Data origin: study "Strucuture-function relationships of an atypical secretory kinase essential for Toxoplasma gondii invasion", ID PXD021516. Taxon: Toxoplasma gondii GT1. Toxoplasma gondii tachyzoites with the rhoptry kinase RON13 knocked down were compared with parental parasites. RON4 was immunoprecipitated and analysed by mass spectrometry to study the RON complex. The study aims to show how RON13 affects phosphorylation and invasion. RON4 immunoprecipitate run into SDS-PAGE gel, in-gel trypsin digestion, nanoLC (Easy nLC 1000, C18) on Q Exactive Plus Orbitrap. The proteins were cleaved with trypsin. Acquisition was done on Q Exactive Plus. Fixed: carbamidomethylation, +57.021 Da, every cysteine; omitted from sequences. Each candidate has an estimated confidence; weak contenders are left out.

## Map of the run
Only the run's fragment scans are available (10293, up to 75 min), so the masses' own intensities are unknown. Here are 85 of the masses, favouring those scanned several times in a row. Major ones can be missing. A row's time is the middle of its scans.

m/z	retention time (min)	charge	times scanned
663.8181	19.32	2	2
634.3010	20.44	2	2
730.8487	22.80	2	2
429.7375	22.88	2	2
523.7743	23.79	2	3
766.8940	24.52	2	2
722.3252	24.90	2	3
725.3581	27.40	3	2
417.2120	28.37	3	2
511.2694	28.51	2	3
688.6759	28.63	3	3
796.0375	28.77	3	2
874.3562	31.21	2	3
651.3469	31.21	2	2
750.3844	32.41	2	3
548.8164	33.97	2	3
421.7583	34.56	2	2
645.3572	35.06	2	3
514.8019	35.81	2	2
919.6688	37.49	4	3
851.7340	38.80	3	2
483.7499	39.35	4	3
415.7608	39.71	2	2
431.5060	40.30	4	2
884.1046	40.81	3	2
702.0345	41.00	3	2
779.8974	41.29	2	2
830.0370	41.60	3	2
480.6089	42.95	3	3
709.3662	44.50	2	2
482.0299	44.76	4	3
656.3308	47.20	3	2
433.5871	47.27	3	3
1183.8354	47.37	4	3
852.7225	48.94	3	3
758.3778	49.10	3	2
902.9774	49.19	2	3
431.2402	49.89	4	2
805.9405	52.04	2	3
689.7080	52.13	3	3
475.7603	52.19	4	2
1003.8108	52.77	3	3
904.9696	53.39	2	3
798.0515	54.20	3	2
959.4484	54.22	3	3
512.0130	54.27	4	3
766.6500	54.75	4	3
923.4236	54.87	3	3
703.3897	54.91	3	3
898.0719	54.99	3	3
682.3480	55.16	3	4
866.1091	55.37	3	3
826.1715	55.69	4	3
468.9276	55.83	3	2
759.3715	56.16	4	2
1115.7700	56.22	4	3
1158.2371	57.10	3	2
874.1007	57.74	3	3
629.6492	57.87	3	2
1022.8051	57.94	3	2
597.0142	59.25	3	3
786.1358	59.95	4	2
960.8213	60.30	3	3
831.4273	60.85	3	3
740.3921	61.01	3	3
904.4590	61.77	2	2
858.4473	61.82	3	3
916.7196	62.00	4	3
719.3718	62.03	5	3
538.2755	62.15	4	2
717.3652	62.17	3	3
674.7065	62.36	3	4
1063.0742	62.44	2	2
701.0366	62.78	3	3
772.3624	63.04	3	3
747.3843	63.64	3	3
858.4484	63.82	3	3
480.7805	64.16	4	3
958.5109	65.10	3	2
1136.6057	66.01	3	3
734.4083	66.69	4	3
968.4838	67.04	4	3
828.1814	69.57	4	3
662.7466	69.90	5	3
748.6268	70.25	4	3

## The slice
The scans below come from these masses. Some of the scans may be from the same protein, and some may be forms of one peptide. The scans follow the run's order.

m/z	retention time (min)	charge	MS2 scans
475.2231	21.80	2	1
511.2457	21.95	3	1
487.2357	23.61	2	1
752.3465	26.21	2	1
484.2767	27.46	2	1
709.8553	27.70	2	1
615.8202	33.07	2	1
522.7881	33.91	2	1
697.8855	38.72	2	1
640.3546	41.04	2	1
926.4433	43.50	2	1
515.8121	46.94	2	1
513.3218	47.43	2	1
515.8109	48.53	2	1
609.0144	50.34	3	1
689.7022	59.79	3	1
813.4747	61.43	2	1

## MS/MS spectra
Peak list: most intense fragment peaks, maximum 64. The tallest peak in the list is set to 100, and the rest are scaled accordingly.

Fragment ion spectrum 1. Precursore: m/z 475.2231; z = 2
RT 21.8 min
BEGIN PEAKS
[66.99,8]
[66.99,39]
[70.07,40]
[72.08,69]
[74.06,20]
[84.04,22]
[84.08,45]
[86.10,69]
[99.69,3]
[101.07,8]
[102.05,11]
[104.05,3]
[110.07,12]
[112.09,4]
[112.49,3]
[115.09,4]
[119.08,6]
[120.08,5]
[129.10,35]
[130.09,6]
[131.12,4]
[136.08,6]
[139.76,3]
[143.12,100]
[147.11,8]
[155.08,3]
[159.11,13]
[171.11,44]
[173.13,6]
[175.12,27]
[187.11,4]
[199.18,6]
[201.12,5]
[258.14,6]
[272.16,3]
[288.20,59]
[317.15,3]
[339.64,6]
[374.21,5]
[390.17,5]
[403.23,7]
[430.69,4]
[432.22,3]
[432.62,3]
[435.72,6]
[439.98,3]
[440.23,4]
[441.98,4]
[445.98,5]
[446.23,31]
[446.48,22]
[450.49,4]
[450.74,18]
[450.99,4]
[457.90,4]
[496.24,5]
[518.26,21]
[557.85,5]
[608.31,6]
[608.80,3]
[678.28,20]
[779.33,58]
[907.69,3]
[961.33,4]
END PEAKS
Peak identities: 143.12 a2; 86.10 L/I immonium; 72.08 V immonium; 288.20 y2; 779.33 y6; 171.11 b2; 175.12 y1; 518.26 y4; 74.06 T immonium; 678.28 y5; 403.23 y3; 173.13 internal-VT-28; 339.64 y5^2+; 390.17 y6^2+; 201.12 internal-VT; 112.09 R-17 immonium; 430.69 y7-18^2+; 272.16 b3
Peptide candidates:
1) AVTCDDLR (confidence 99%)
Protein: Putative aminopeptidase n (TGGT1_224460, S7UWT6)

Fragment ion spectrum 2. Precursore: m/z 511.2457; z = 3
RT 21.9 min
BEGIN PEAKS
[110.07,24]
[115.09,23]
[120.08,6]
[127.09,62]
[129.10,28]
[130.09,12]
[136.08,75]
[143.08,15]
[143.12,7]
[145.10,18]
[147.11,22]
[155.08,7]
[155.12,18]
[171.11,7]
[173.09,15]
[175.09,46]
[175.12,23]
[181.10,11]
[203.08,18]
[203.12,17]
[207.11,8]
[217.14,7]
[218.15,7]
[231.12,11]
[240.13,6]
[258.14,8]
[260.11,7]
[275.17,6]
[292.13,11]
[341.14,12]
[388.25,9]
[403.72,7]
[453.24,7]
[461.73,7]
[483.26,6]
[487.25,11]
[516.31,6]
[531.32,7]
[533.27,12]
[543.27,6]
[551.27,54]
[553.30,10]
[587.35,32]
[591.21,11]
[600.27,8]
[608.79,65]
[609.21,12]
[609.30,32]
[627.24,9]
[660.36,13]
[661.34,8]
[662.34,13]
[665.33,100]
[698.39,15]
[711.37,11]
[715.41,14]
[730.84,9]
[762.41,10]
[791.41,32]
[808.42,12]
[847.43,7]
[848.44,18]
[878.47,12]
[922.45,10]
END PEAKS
Peak identities: 665.33 y11^2+; 608.79 y10^2+; 551.27 y9^2+; 175.09 a2; 175.12 y1; 203.08 b2; 487.25 y8^2+; 730.84 y12^2+; 600.27 y10-17^2+
Peptide candidates:
1) AMIDQANREEQAR (confidence 99%)
Protein: RAP domain-containing protein (TGGT1_237010, S7UQL1)

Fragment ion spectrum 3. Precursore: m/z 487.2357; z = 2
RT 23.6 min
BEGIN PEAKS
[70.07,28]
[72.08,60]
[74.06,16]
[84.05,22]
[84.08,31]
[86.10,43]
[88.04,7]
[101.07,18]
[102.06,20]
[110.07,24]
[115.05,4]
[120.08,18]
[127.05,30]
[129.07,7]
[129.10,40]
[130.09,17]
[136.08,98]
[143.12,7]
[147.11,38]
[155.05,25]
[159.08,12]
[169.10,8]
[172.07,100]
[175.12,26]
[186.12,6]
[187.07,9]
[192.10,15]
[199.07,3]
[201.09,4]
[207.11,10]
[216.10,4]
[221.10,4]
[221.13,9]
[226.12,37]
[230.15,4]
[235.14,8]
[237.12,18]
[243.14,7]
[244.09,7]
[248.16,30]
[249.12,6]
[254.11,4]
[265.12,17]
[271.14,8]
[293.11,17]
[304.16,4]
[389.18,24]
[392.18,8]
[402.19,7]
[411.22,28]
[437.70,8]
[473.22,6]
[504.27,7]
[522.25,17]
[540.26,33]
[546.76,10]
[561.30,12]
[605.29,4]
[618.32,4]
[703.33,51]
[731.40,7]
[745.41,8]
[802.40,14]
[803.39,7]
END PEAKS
Peak identities: 172.07 b2; 136.08 Y immonium; 72.08 V immonium; 703.33 y5; 129.10 y1-18; 147.11 y1; 540.26 y4; 84.08 K-17 immonium; 248.16 y2; 411.22 y3; 155.05 b2-17; 84.05 E-18 immonium; 102.06 E immonium; 237.12 internal-YT-28; 293.11 internal-YE; 130.09 y1-17; 522.25 y4-18; 265.12 internal-YT; 74.06 T immonium; 802.40 y6; 392.18 internal-VYE; 271.14 b3; 243.14 a3; 230.15 y2-18; 254.11 b3-17
Peptide candidates:
1) GNVYEYTK (confidence 99%)
Protein: Uncharacterized protein (TGGT1_206480, A0A125YZ96)

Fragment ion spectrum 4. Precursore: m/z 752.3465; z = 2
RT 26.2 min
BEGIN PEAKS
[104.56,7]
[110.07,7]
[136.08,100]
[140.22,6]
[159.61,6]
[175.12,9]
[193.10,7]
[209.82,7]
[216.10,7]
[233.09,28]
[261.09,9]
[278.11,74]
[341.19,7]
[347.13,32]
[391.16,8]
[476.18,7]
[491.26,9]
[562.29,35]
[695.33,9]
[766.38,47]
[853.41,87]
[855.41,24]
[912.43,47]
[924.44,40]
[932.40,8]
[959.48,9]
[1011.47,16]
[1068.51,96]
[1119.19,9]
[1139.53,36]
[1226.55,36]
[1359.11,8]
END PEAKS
Peak identities: 136.08 Y immonium; 1068.51 y12; 853.41 y9; 278.11 b2; 766.38 y8; 924.44 y10; 1226.55 y14; 1139.53 y13; 562.29 y6; 347.13 b3-18; 1011.47 y11; 261.09 b2-17; 175.12 y1; 491.26 y5; 476.18 b5-17; 216.10 internal-SAG
Peptide candidates:
1) YNSAGSASGFATGTGR (confidence 99%)
Protein: DIX domain-containing protein (TGGT1_220090, S7VPB3)

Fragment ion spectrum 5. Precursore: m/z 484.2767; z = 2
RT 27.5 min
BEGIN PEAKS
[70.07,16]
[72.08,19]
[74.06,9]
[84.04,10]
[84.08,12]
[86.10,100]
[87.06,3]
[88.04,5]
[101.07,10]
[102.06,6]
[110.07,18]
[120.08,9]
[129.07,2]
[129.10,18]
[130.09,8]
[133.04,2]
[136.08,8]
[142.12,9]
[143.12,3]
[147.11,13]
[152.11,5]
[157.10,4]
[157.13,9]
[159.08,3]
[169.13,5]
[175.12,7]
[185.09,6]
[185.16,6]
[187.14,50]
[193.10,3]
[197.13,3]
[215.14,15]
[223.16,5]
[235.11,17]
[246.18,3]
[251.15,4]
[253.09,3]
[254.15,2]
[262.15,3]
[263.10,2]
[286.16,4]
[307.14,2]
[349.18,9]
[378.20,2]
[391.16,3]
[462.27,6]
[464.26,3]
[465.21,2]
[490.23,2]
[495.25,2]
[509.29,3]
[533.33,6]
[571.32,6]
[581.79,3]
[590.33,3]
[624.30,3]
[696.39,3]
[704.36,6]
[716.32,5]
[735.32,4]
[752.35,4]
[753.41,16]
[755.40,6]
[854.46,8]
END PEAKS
Peak identities: 86.10 L/I immonium; 187.14 a2; 72.08 V immonium; 129.10 y1-18; 753.41 y7; 215.14 b2; 147.11 y1; 84.08 K-17 immonium; 74.06 T immonium; 130.09 y1-17; 136.08 Y immonium; 854.46 y8; 704.36 b7-18; 533.33 y5; 197.13 b2-18; 246.18 y2; 159.08 internal-TG; 696.39 y6; 254.15 b3-18
Peptide candidates:
1) LTGYSTVVK (confidence 99%)
Protein: protein-disulfide reductase (TGGT1_225060, S7UWF0)

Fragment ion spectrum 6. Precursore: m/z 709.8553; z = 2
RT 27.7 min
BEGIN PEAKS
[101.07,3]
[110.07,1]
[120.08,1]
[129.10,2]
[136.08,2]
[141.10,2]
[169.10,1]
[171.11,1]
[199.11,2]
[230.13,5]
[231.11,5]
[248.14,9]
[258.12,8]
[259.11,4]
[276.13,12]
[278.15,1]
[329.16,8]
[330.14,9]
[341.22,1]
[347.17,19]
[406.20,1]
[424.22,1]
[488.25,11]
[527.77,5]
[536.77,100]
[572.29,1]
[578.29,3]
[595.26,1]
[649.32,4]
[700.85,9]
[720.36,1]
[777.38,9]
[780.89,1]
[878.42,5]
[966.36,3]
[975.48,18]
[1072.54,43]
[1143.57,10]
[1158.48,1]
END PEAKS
Peak identities: 536.77 y12^2+; 1072.54 y12; 347.17 b3; 975.48 y11; 276.13 b2; 488.25 y11^2+; 1143.57 y13; 700.85 precursor-18^2+; 248.14 a2; 330.14 b3-17; 777.38 y9; 329.16 b3-18; 258.12 b2-18; 878.42 y10; 527.77 y12-18^2+; 649.32 y7; 259.11 b2-17; 578.29 y6; 101.07 a1; 141.10 internal-AP-28; 199.11 internal-PT; 720.36 y8; 171.11 internal-PT-28; 572.29 y13^2+; 406.20 y4; 169.10 internal-AP; 120.08 F immonium
Peptide candidates:
1) QFAPPTGAATASGSR (confidence 99%)
Protein: Cleft lip and palate transmembrane protein 1 (Clptm1) protein (TGGT1_205240, S7W9T1)

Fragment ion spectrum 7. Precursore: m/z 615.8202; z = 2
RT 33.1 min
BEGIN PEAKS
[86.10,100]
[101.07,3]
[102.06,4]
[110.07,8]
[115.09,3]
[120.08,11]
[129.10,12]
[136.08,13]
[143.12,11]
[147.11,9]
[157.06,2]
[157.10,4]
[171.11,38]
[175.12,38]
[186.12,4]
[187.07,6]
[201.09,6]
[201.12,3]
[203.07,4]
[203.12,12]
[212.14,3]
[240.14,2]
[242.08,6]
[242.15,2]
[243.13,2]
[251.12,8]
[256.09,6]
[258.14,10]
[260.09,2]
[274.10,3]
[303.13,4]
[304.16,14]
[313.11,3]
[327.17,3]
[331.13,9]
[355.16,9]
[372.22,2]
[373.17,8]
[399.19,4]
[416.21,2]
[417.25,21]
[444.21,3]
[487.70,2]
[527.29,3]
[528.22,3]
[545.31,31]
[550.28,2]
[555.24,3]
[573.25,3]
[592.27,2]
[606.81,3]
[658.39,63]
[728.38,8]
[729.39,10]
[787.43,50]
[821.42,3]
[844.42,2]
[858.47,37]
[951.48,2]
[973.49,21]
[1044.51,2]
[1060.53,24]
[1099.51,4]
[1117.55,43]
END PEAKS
Peak identities: 86.10 L/I immonium; 787.43 y7; 175.12 y1; 973.49 y9; 417.25 y3; 304.16 y2; 258.14 b2; 355.16 internal-GEAP; 102.06 E immonium; 399.19 b8-17^2+; 606.81 precursor-18^2+; 444.21 b4; 240.14 b2-18; 416.21 a4
Peptide candidates:
1) KEGEAPTTLER (confidence 65%)
Protein: SWIM-type domain-containing protein (TGGT1_304720, S7W2W1), if the peptide is right

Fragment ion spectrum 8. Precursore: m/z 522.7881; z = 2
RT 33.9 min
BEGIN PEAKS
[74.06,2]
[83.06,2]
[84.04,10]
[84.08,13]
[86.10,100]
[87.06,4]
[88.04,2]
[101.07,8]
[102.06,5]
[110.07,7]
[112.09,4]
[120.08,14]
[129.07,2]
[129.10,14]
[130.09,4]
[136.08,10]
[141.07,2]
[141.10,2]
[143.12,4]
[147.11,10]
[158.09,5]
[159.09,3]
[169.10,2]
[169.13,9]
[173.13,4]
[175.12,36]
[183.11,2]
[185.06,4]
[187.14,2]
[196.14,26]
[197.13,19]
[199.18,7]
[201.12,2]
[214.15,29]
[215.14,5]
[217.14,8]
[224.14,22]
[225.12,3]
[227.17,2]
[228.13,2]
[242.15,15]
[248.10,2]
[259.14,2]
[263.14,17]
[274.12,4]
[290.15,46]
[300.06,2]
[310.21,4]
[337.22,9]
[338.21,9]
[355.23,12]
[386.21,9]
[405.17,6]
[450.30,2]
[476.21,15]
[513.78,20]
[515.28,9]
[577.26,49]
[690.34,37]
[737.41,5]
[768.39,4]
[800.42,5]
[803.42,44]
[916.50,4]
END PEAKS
Peak identities: 86.10 L/I immonium; 803.42 y7; 690.34 y6; 214.15 a2; 224.14 b2-18; 513.78 precursor-18^2+; 197.13 internal-LT-18; 242.15 b2; 129.10 y1-18; 84.08 K-17 immonium; 355.23 b3; 84.04 E-18 immonium; 147.11 y1; 337.22 b3-18; 101.07 a1; 199.18 internal-IL-28; 215.14 internal-LT; 102.06 E immonium; 130.09 y1-17; 87.06 N immonium; 916.50 y8; 225.12 b2-17; 227.17 internal-IL; 74.06 T immonium; 187.14 internal-LT-28
Peptide candidates:
1) QILTANEQK (confidence 65%)
Protein: Uncharacterized protein (TGGT1_292600, S7VUQ5), if the peptide is right

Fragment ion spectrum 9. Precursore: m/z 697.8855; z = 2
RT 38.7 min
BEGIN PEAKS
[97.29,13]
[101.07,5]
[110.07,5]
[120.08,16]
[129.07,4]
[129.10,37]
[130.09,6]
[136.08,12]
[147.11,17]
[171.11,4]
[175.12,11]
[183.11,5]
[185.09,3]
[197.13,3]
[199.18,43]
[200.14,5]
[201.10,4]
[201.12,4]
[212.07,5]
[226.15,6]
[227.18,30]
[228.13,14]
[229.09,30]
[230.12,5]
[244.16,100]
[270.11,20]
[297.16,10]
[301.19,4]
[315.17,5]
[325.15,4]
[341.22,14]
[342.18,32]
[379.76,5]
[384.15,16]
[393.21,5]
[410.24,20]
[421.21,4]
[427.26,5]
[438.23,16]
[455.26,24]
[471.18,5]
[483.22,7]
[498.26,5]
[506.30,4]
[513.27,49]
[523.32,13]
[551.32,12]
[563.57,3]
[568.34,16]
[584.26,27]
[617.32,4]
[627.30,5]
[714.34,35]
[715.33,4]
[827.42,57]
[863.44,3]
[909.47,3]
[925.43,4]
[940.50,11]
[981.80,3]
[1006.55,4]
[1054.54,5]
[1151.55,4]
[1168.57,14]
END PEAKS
Peak identities: 244.16 y2; 827.42 y8; 513.27 y5; 199.18 a2; 129.10 y1-18; 714.34 y7; 342.18 internal-LNN; 227.18 b2; 229.09 internal-NN; 455.26 b4; 270.11 internal-PGD; 147.11 y1; 568.34 b5; 384.15 internal-NPGD; 438.23 b4-17; 228.13 internal-LN; 1168.57 y11; 341.22 b3; 551.32 b5-17; 940.50 y9; 297.16 internal-LSN-18; 226.15 y2-18; 130.09 y1-17; 627.30 y6; 315.17 internal-LSN; 1054.54 y10; 427.26 a4; 200.14 internal-LN-28; 183.11 internal-LS-18; 201.12 internal-LS; 1151.55 y11-17; 201.10 internal-NN-28
Peptide candidates:
1) ILNNILSNPGDPK (confidence 99%)
Protein: protein-disulfide reductase (TGGT1_225060, S7UWF0)

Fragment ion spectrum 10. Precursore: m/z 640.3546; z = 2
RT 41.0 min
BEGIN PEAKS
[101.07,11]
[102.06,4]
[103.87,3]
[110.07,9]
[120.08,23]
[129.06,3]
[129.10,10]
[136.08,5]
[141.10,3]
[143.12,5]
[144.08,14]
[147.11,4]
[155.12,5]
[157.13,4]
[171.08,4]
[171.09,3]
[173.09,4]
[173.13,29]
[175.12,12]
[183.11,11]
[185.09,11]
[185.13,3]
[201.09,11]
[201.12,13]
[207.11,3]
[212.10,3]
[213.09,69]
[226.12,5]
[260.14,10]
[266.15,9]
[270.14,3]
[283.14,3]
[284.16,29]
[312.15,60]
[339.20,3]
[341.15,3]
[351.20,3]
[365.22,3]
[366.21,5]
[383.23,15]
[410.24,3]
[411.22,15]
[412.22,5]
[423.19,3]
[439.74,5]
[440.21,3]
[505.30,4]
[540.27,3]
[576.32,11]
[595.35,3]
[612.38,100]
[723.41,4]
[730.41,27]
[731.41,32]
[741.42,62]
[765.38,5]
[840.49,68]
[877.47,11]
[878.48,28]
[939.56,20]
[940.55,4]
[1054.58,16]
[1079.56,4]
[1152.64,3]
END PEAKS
Peak identities: 612.38 y5; 840.49 y7; 741.42 y6; 312.15 internal-PDV; 939.56 y8; 1054.58 y9; 411.22 internal-PDVV; 175.12 y1; 576.32 y10^2+; 101.07 a2; 226.12 b3; 412.22 a5; 765.38 b8; 723.41 y6-18; 102.06 E immonium; 540.27 internal-PDVVE; 440.21 b5; 341.15 b4; 595.35 y5-17; 129.06 b2
Peptide candidates:
1) GAPDVVEPLLNR (confidence 99%)
Protein: RAP domain-containing protein (TGGT1_237010, S7UQL1)

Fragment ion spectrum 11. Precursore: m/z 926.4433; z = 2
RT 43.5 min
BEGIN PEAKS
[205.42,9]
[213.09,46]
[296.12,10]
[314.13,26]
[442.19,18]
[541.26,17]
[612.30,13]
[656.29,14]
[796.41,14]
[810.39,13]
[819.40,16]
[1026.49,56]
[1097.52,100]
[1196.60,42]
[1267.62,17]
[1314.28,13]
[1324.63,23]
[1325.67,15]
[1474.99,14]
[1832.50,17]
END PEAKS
Peak identities: 1097.52 y10; 1026.49 y9; 213.09 internal-DP; 1196.60 y11; 314.13 internal-PDT; 442.19 internal-PDTGA; 541.26 internal-PDTGAV; 1267.62 y12; 819.40 y16^2+; 656.29 b7; 796.41 y7; 810.39 y16-18^2+; 296.12 internal-PDT-18
Peptide candidates:
1) VDPDTGAVATEACASFLK (confidence 90%)
Protein: Uncharacterized protein (TGGT1_206480, A0A125YZ96)

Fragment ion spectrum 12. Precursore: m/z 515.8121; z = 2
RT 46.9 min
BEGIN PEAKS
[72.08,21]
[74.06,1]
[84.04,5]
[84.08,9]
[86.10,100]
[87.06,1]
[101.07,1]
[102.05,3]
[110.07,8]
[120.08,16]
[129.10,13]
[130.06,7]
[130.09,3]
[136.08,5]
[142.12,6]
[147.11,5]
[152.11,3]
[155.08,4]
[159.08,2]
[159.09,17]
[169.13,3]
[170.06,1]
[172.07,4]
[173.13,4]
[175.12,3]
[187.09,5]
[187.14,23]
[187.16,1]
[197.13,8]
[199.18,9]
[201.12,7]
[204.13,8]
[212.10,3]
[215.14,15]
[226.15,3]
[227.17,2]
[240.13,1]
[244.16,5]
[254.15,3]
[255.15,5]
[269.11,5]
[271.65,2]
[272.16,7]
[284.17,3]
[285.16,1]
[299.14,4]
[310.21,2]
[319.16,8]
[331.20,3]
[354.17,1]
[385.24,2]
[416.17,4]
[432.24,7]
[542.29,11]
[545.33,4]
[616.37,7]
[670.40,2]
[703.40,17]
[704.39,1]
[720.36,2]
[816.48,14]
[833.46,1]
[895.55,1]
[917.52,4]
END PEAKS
Peak identities: 86.10 L/I immonium; 187.14 a2; 703.40 y6; 215.14 b2; 816.48 y7; 129.10 y1-18; 199.18 internal-LL-28; 84.08 K-17 immonium; 197.13 b2-18; 147.11 y1; 84.04 E-18 immonium; 917.52 y8; 130.09 y1-17; 102.05 E immonium; 310.21 b3-18; 227.17 internal-LL; 385.24 internal-TLLG; 74.06 T immonium
Peptide candidates:
1) LTLLGEEKK (confidence 95%)
Protein: Pyruvate phosphate dikinase, pep/pyruvate binding domain-containing protein (TGGT1_290960, S7W4G5)

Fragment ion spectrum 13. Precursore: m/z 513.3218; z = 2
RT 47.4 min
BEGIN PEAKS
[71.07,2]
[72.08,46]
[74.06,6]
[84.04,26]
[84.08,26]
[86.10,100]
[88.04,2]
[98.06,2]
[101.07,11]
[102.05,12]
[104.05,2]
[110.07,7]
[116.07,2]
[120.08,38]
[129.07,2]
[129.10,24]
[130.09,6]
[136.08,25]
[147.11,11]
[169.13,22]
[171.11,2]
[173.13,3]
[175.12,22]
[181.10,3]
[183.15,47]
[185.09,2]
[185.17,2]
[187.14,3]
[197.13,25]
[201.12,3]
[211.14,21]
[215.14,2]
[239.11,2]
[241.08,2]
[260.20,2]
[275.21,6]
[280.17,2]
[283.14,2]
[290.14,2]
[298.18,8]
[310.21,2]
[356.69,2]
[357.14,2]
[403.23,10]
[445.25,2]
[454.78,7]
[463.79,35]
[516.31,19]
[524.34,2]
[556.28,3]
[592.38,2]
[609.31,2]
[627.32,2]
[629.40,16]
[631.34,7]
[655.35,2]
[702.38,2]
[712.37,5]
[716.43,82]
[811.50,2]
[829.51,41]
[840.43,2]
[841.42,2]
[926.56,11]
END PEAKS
Peak identities: 86.10 L/I immonium; 716.43 y6; 183.15 internal-PL-28; 72.08 V immonium; 829.51 y7; 463.79 y8^2+; 197.13 b2; 175.12 y1; 169.13 a2; 211.14 internal-PL; 516.31 y4; 629.40 y5; 926.56 y8; 403.23 y3; 298.18 internal-PLS; 454.78 y8-18^2+; 201.12 internal-LS; 173.13 internal-LS-28; 310.21 b3; 280.17 internal-PLS-18; 524.34 internal-PLSLL; 811.50 y7-18; 290.14 y2; 88.04 D immonium
Peptide candidates:
1) VPLSLLLDR (confidence 99%)
Protein: Cleft lip and palate transmembrane protein 1 (Clptm1) protein (TGGT1_205240, S7W9T1)

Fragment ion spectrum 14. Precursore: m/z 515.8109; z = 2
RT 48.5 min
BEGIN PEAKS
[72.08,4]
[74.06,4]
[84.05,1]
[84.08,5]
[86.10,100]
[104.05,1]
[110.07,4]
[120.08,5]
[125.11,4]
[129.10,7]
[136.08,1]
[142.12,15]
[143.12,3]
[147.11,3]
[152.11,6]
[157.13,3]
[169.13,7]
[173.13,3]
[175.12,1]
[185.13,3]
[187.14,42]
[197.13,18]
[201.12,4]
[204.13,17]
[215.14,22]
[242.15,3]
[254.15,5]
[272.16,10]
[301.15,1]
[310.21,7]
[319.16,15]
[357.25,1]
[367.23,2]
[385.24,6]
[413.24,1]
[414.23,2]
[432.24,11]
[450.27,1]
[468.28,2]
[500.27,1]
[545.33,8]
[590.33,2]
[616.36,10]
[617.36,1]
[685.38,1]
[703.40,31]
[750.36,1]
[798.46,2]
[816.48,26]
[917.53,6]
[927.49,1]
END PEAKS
The same precursor as scan 12, but 2 min later. The peaks in common include that scan's b2, y1, y6, y7 and y8.
Peak identities: 86.10 L/I immonium; 187.14 a2; 703.40 y6; 816.48 y7; 215.14 b2; 197.13 b2-18; 129.10 y1-18; 310.21 b3-18; 917.53 y8; 385.24 internal-TLLG; 84.08 K-17 immonium; 74.06 T immonium; 147.11 y1; 798.46 y7-18; 413.24 internal-LLGE; 84.05 E-18 immonium
Peptide candidates:
1) LTLLGEEKK (confidence 99%)
Protein: Pyruvate phosphate dikinase, pep/pyruvate binding domain-containing protein (TGGT1_290960, S7W4G5)

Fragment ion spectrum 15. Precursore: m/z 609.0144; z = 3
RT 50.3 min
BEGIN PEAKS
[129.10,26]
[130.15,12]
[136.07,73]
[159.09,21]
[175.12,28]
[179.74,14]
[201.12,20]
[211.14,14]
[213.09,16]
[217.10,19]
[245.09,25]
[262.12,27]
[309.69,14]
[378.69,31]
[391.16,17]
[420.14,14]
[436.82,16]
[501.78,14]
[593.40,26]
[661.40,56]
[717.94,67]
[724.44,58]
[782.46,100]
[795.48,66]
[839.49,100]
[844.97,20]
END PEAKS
Peak identities: 782.46 y13^2+; 839.49 y15^2+; 717.94 y12^2+; 175.12 y1; 262.12 b3; 391.16 b4
Peptide candidates:
1) FGGEFVLPGHILVRQR (confidence 90%)
Protein: Ribosomal protein RPL27 (TGGT1_293600, A0A125YP56)

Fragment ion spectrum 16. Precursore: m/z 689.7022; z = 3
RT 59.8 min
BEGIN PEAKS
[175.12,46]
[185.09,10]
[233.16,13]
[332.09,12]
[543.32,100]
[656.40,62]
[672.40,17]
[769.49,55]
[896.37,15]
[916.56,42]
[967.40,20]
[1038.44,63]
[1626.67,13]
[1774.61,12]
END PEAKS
Peak identities: 543.32 y5; 1038.44 b11; 656.40 y6; 769.49 y7; 175.12 y1; 916.56 y8; 967.40 b10; 896.37 b9; 185.09 internal-SP
Peptide candidates:
1) DLHSDDVGGAALFLLSPLAR (confidence 90%)
Protein: Enoyl-acyl carrier reductase ENR (TGGT1_251930, A0A125YZQ9)

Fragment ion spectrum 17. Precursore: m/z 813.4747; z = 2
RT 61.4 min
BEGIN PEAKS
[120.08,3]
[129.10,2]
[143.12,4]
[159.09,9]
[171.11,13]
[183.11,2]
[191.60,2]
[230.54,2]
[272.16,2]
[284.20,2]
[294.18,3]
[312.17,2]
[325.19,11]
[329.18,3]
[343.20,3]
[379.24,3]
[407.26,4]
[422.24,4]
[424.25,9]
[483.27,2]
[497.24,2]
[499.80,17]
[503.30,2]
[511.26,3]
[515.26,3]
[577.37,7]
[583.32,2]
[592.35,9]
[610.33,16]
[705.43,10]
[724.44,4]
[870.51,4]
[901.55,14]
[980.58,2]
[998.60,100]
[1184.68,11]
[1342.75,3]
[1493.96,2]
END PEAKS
Peak identities: 998.60 y9; 499.80 y9^2+; 610.33 b6-18; 901.55 y8; 171.11 b2; 1184.68 y10; 705.43 y6; 159.09 W immonium; 424.25 b5-18; 592.35 y5; 577.37 internal-PPVLGL; 407.26 internal-PPVL; 422.24 y3; 143.12 a2; 120.08 F immonium; 294.18 internal-PPV; 1342.75 y12; 343.20 internal-ALGT; 272.16 internal-LGT; 129.10 y1-18; 284.20 b3
Peptide candidates:
1) VALGTWPPVLGLFQK (confidence 99%)
Protein: Enoyl-acyl carrier reductase ENR (TGGT1_251930, A0A125YZQ9)

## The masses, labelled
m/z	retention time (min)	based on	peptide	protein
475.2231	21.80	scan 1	AVTCDDLR	Putative aminopeptidase n (S7UWT6)
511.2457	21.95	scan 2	AMIDQANREEQAR	RAP domain-containing protein (S7UQL1)
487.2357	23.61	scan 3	GNVYEYTK	Uncharacterized protein (A0A125YZ96)
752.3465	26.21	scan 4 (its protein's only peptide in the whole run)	YNSAGSASGFATGTGR	DIX domain-containing protein (S7VPB3) (rests on one peptide)
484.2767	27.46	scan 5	LTGYSTVVK	protein-disulfide reductase (S7UWF0)
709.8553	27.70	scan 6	QFAPPTGAATASGSR	Cleft lip and palate transmembrane protein 1 (Clptm1) protein (S7W9T1)
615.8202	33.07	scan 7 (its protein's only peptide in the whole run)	KEGEAPTTLER (uncertain)	SWIM-type domain-containing protein (S7W2W1), if the peptide is right (rests on one peptide)
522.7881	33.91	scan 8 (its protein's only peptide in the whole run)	QILTANEQK (uncertain)	Uncharacterized protein (S7VUQ5), if the peptide is right (rests on one peptide)
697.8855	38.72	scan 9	ILNNILSNPGDPK	protein-disulfide reductase (S7UWF0)
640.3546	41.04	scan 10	GAPDVVEPLLNR	RAP domain-containing protein (S7UQL1)
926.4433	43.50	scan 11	VDPDTGAVATEACASFLK	Uncharacterized protein (A0A125YZ96)
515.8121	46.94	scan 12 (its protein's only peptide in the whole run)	LTLLGEEKK	Pyruvate phosphate dikinase, pep/pyruvate binding domain-containing protein (S7W4G5) (rests on one peptide)
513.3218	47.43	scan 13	VPLSLLLDR	Cleft lip and palate transmembrane protein 1 (Clptm1) protein (S7W9T1)
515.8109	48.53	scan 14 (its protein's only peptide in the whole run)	LTLLGEEKK	Pyruvate phosphate dikinase, pep/pyruvate binding domain-containing protein (S7W4G5) (rests on one peptide)
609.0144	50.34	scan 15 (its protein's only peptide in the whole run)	FGGEFVLPGHILVRQR	Ribosomal protein RPL27 (A0A125YP56) (rests on one peptide)
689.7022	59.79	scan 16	DLHSDDVGGAALFLLSPLAR	Enoyl-acyl carrier reductase ENR (A0A125YZQ9)
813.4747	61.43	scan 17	VALGTWPPVLGLFQK	Enoyl-acyl carrier reductase ENR (A0A125YZQ9)

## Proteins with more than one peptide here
- Scans 2 and 10: 2 peptides of RAP domain-containing protein (TGGT1_237010, S7UQL1). These scans cover residues 236-247 and 519-531 of its 645 residues.
- Scans 3 and 11: 2 peptides of Uncharacterized protein (TGGT1_206480, A0A125YZ96). These scans cover residues 171-178 and 183-200 of its 207 residues.
- Scans 5 and 9: 2 peptides of protein-disulfide reductase (TGGT1_225060, S7UWF0). These scans cover residues 333-354 of its 416 residues.
- Scans 6 and 13: 2 peptides of Cleft lip and palate transmembrane protein 1 (Clptm1) protein (TGGT1_205240, S7W9T1). These scans cover residues 139-153 and 160-168 of its 794 residues.
- Scans 16 and 17: 2 peptides of Enoyl-acyl carrier reductase ENR (TGGT1_251930, A0A125YZQ9). These scans cover residues 140-154 and 362-381 of its 417 residues.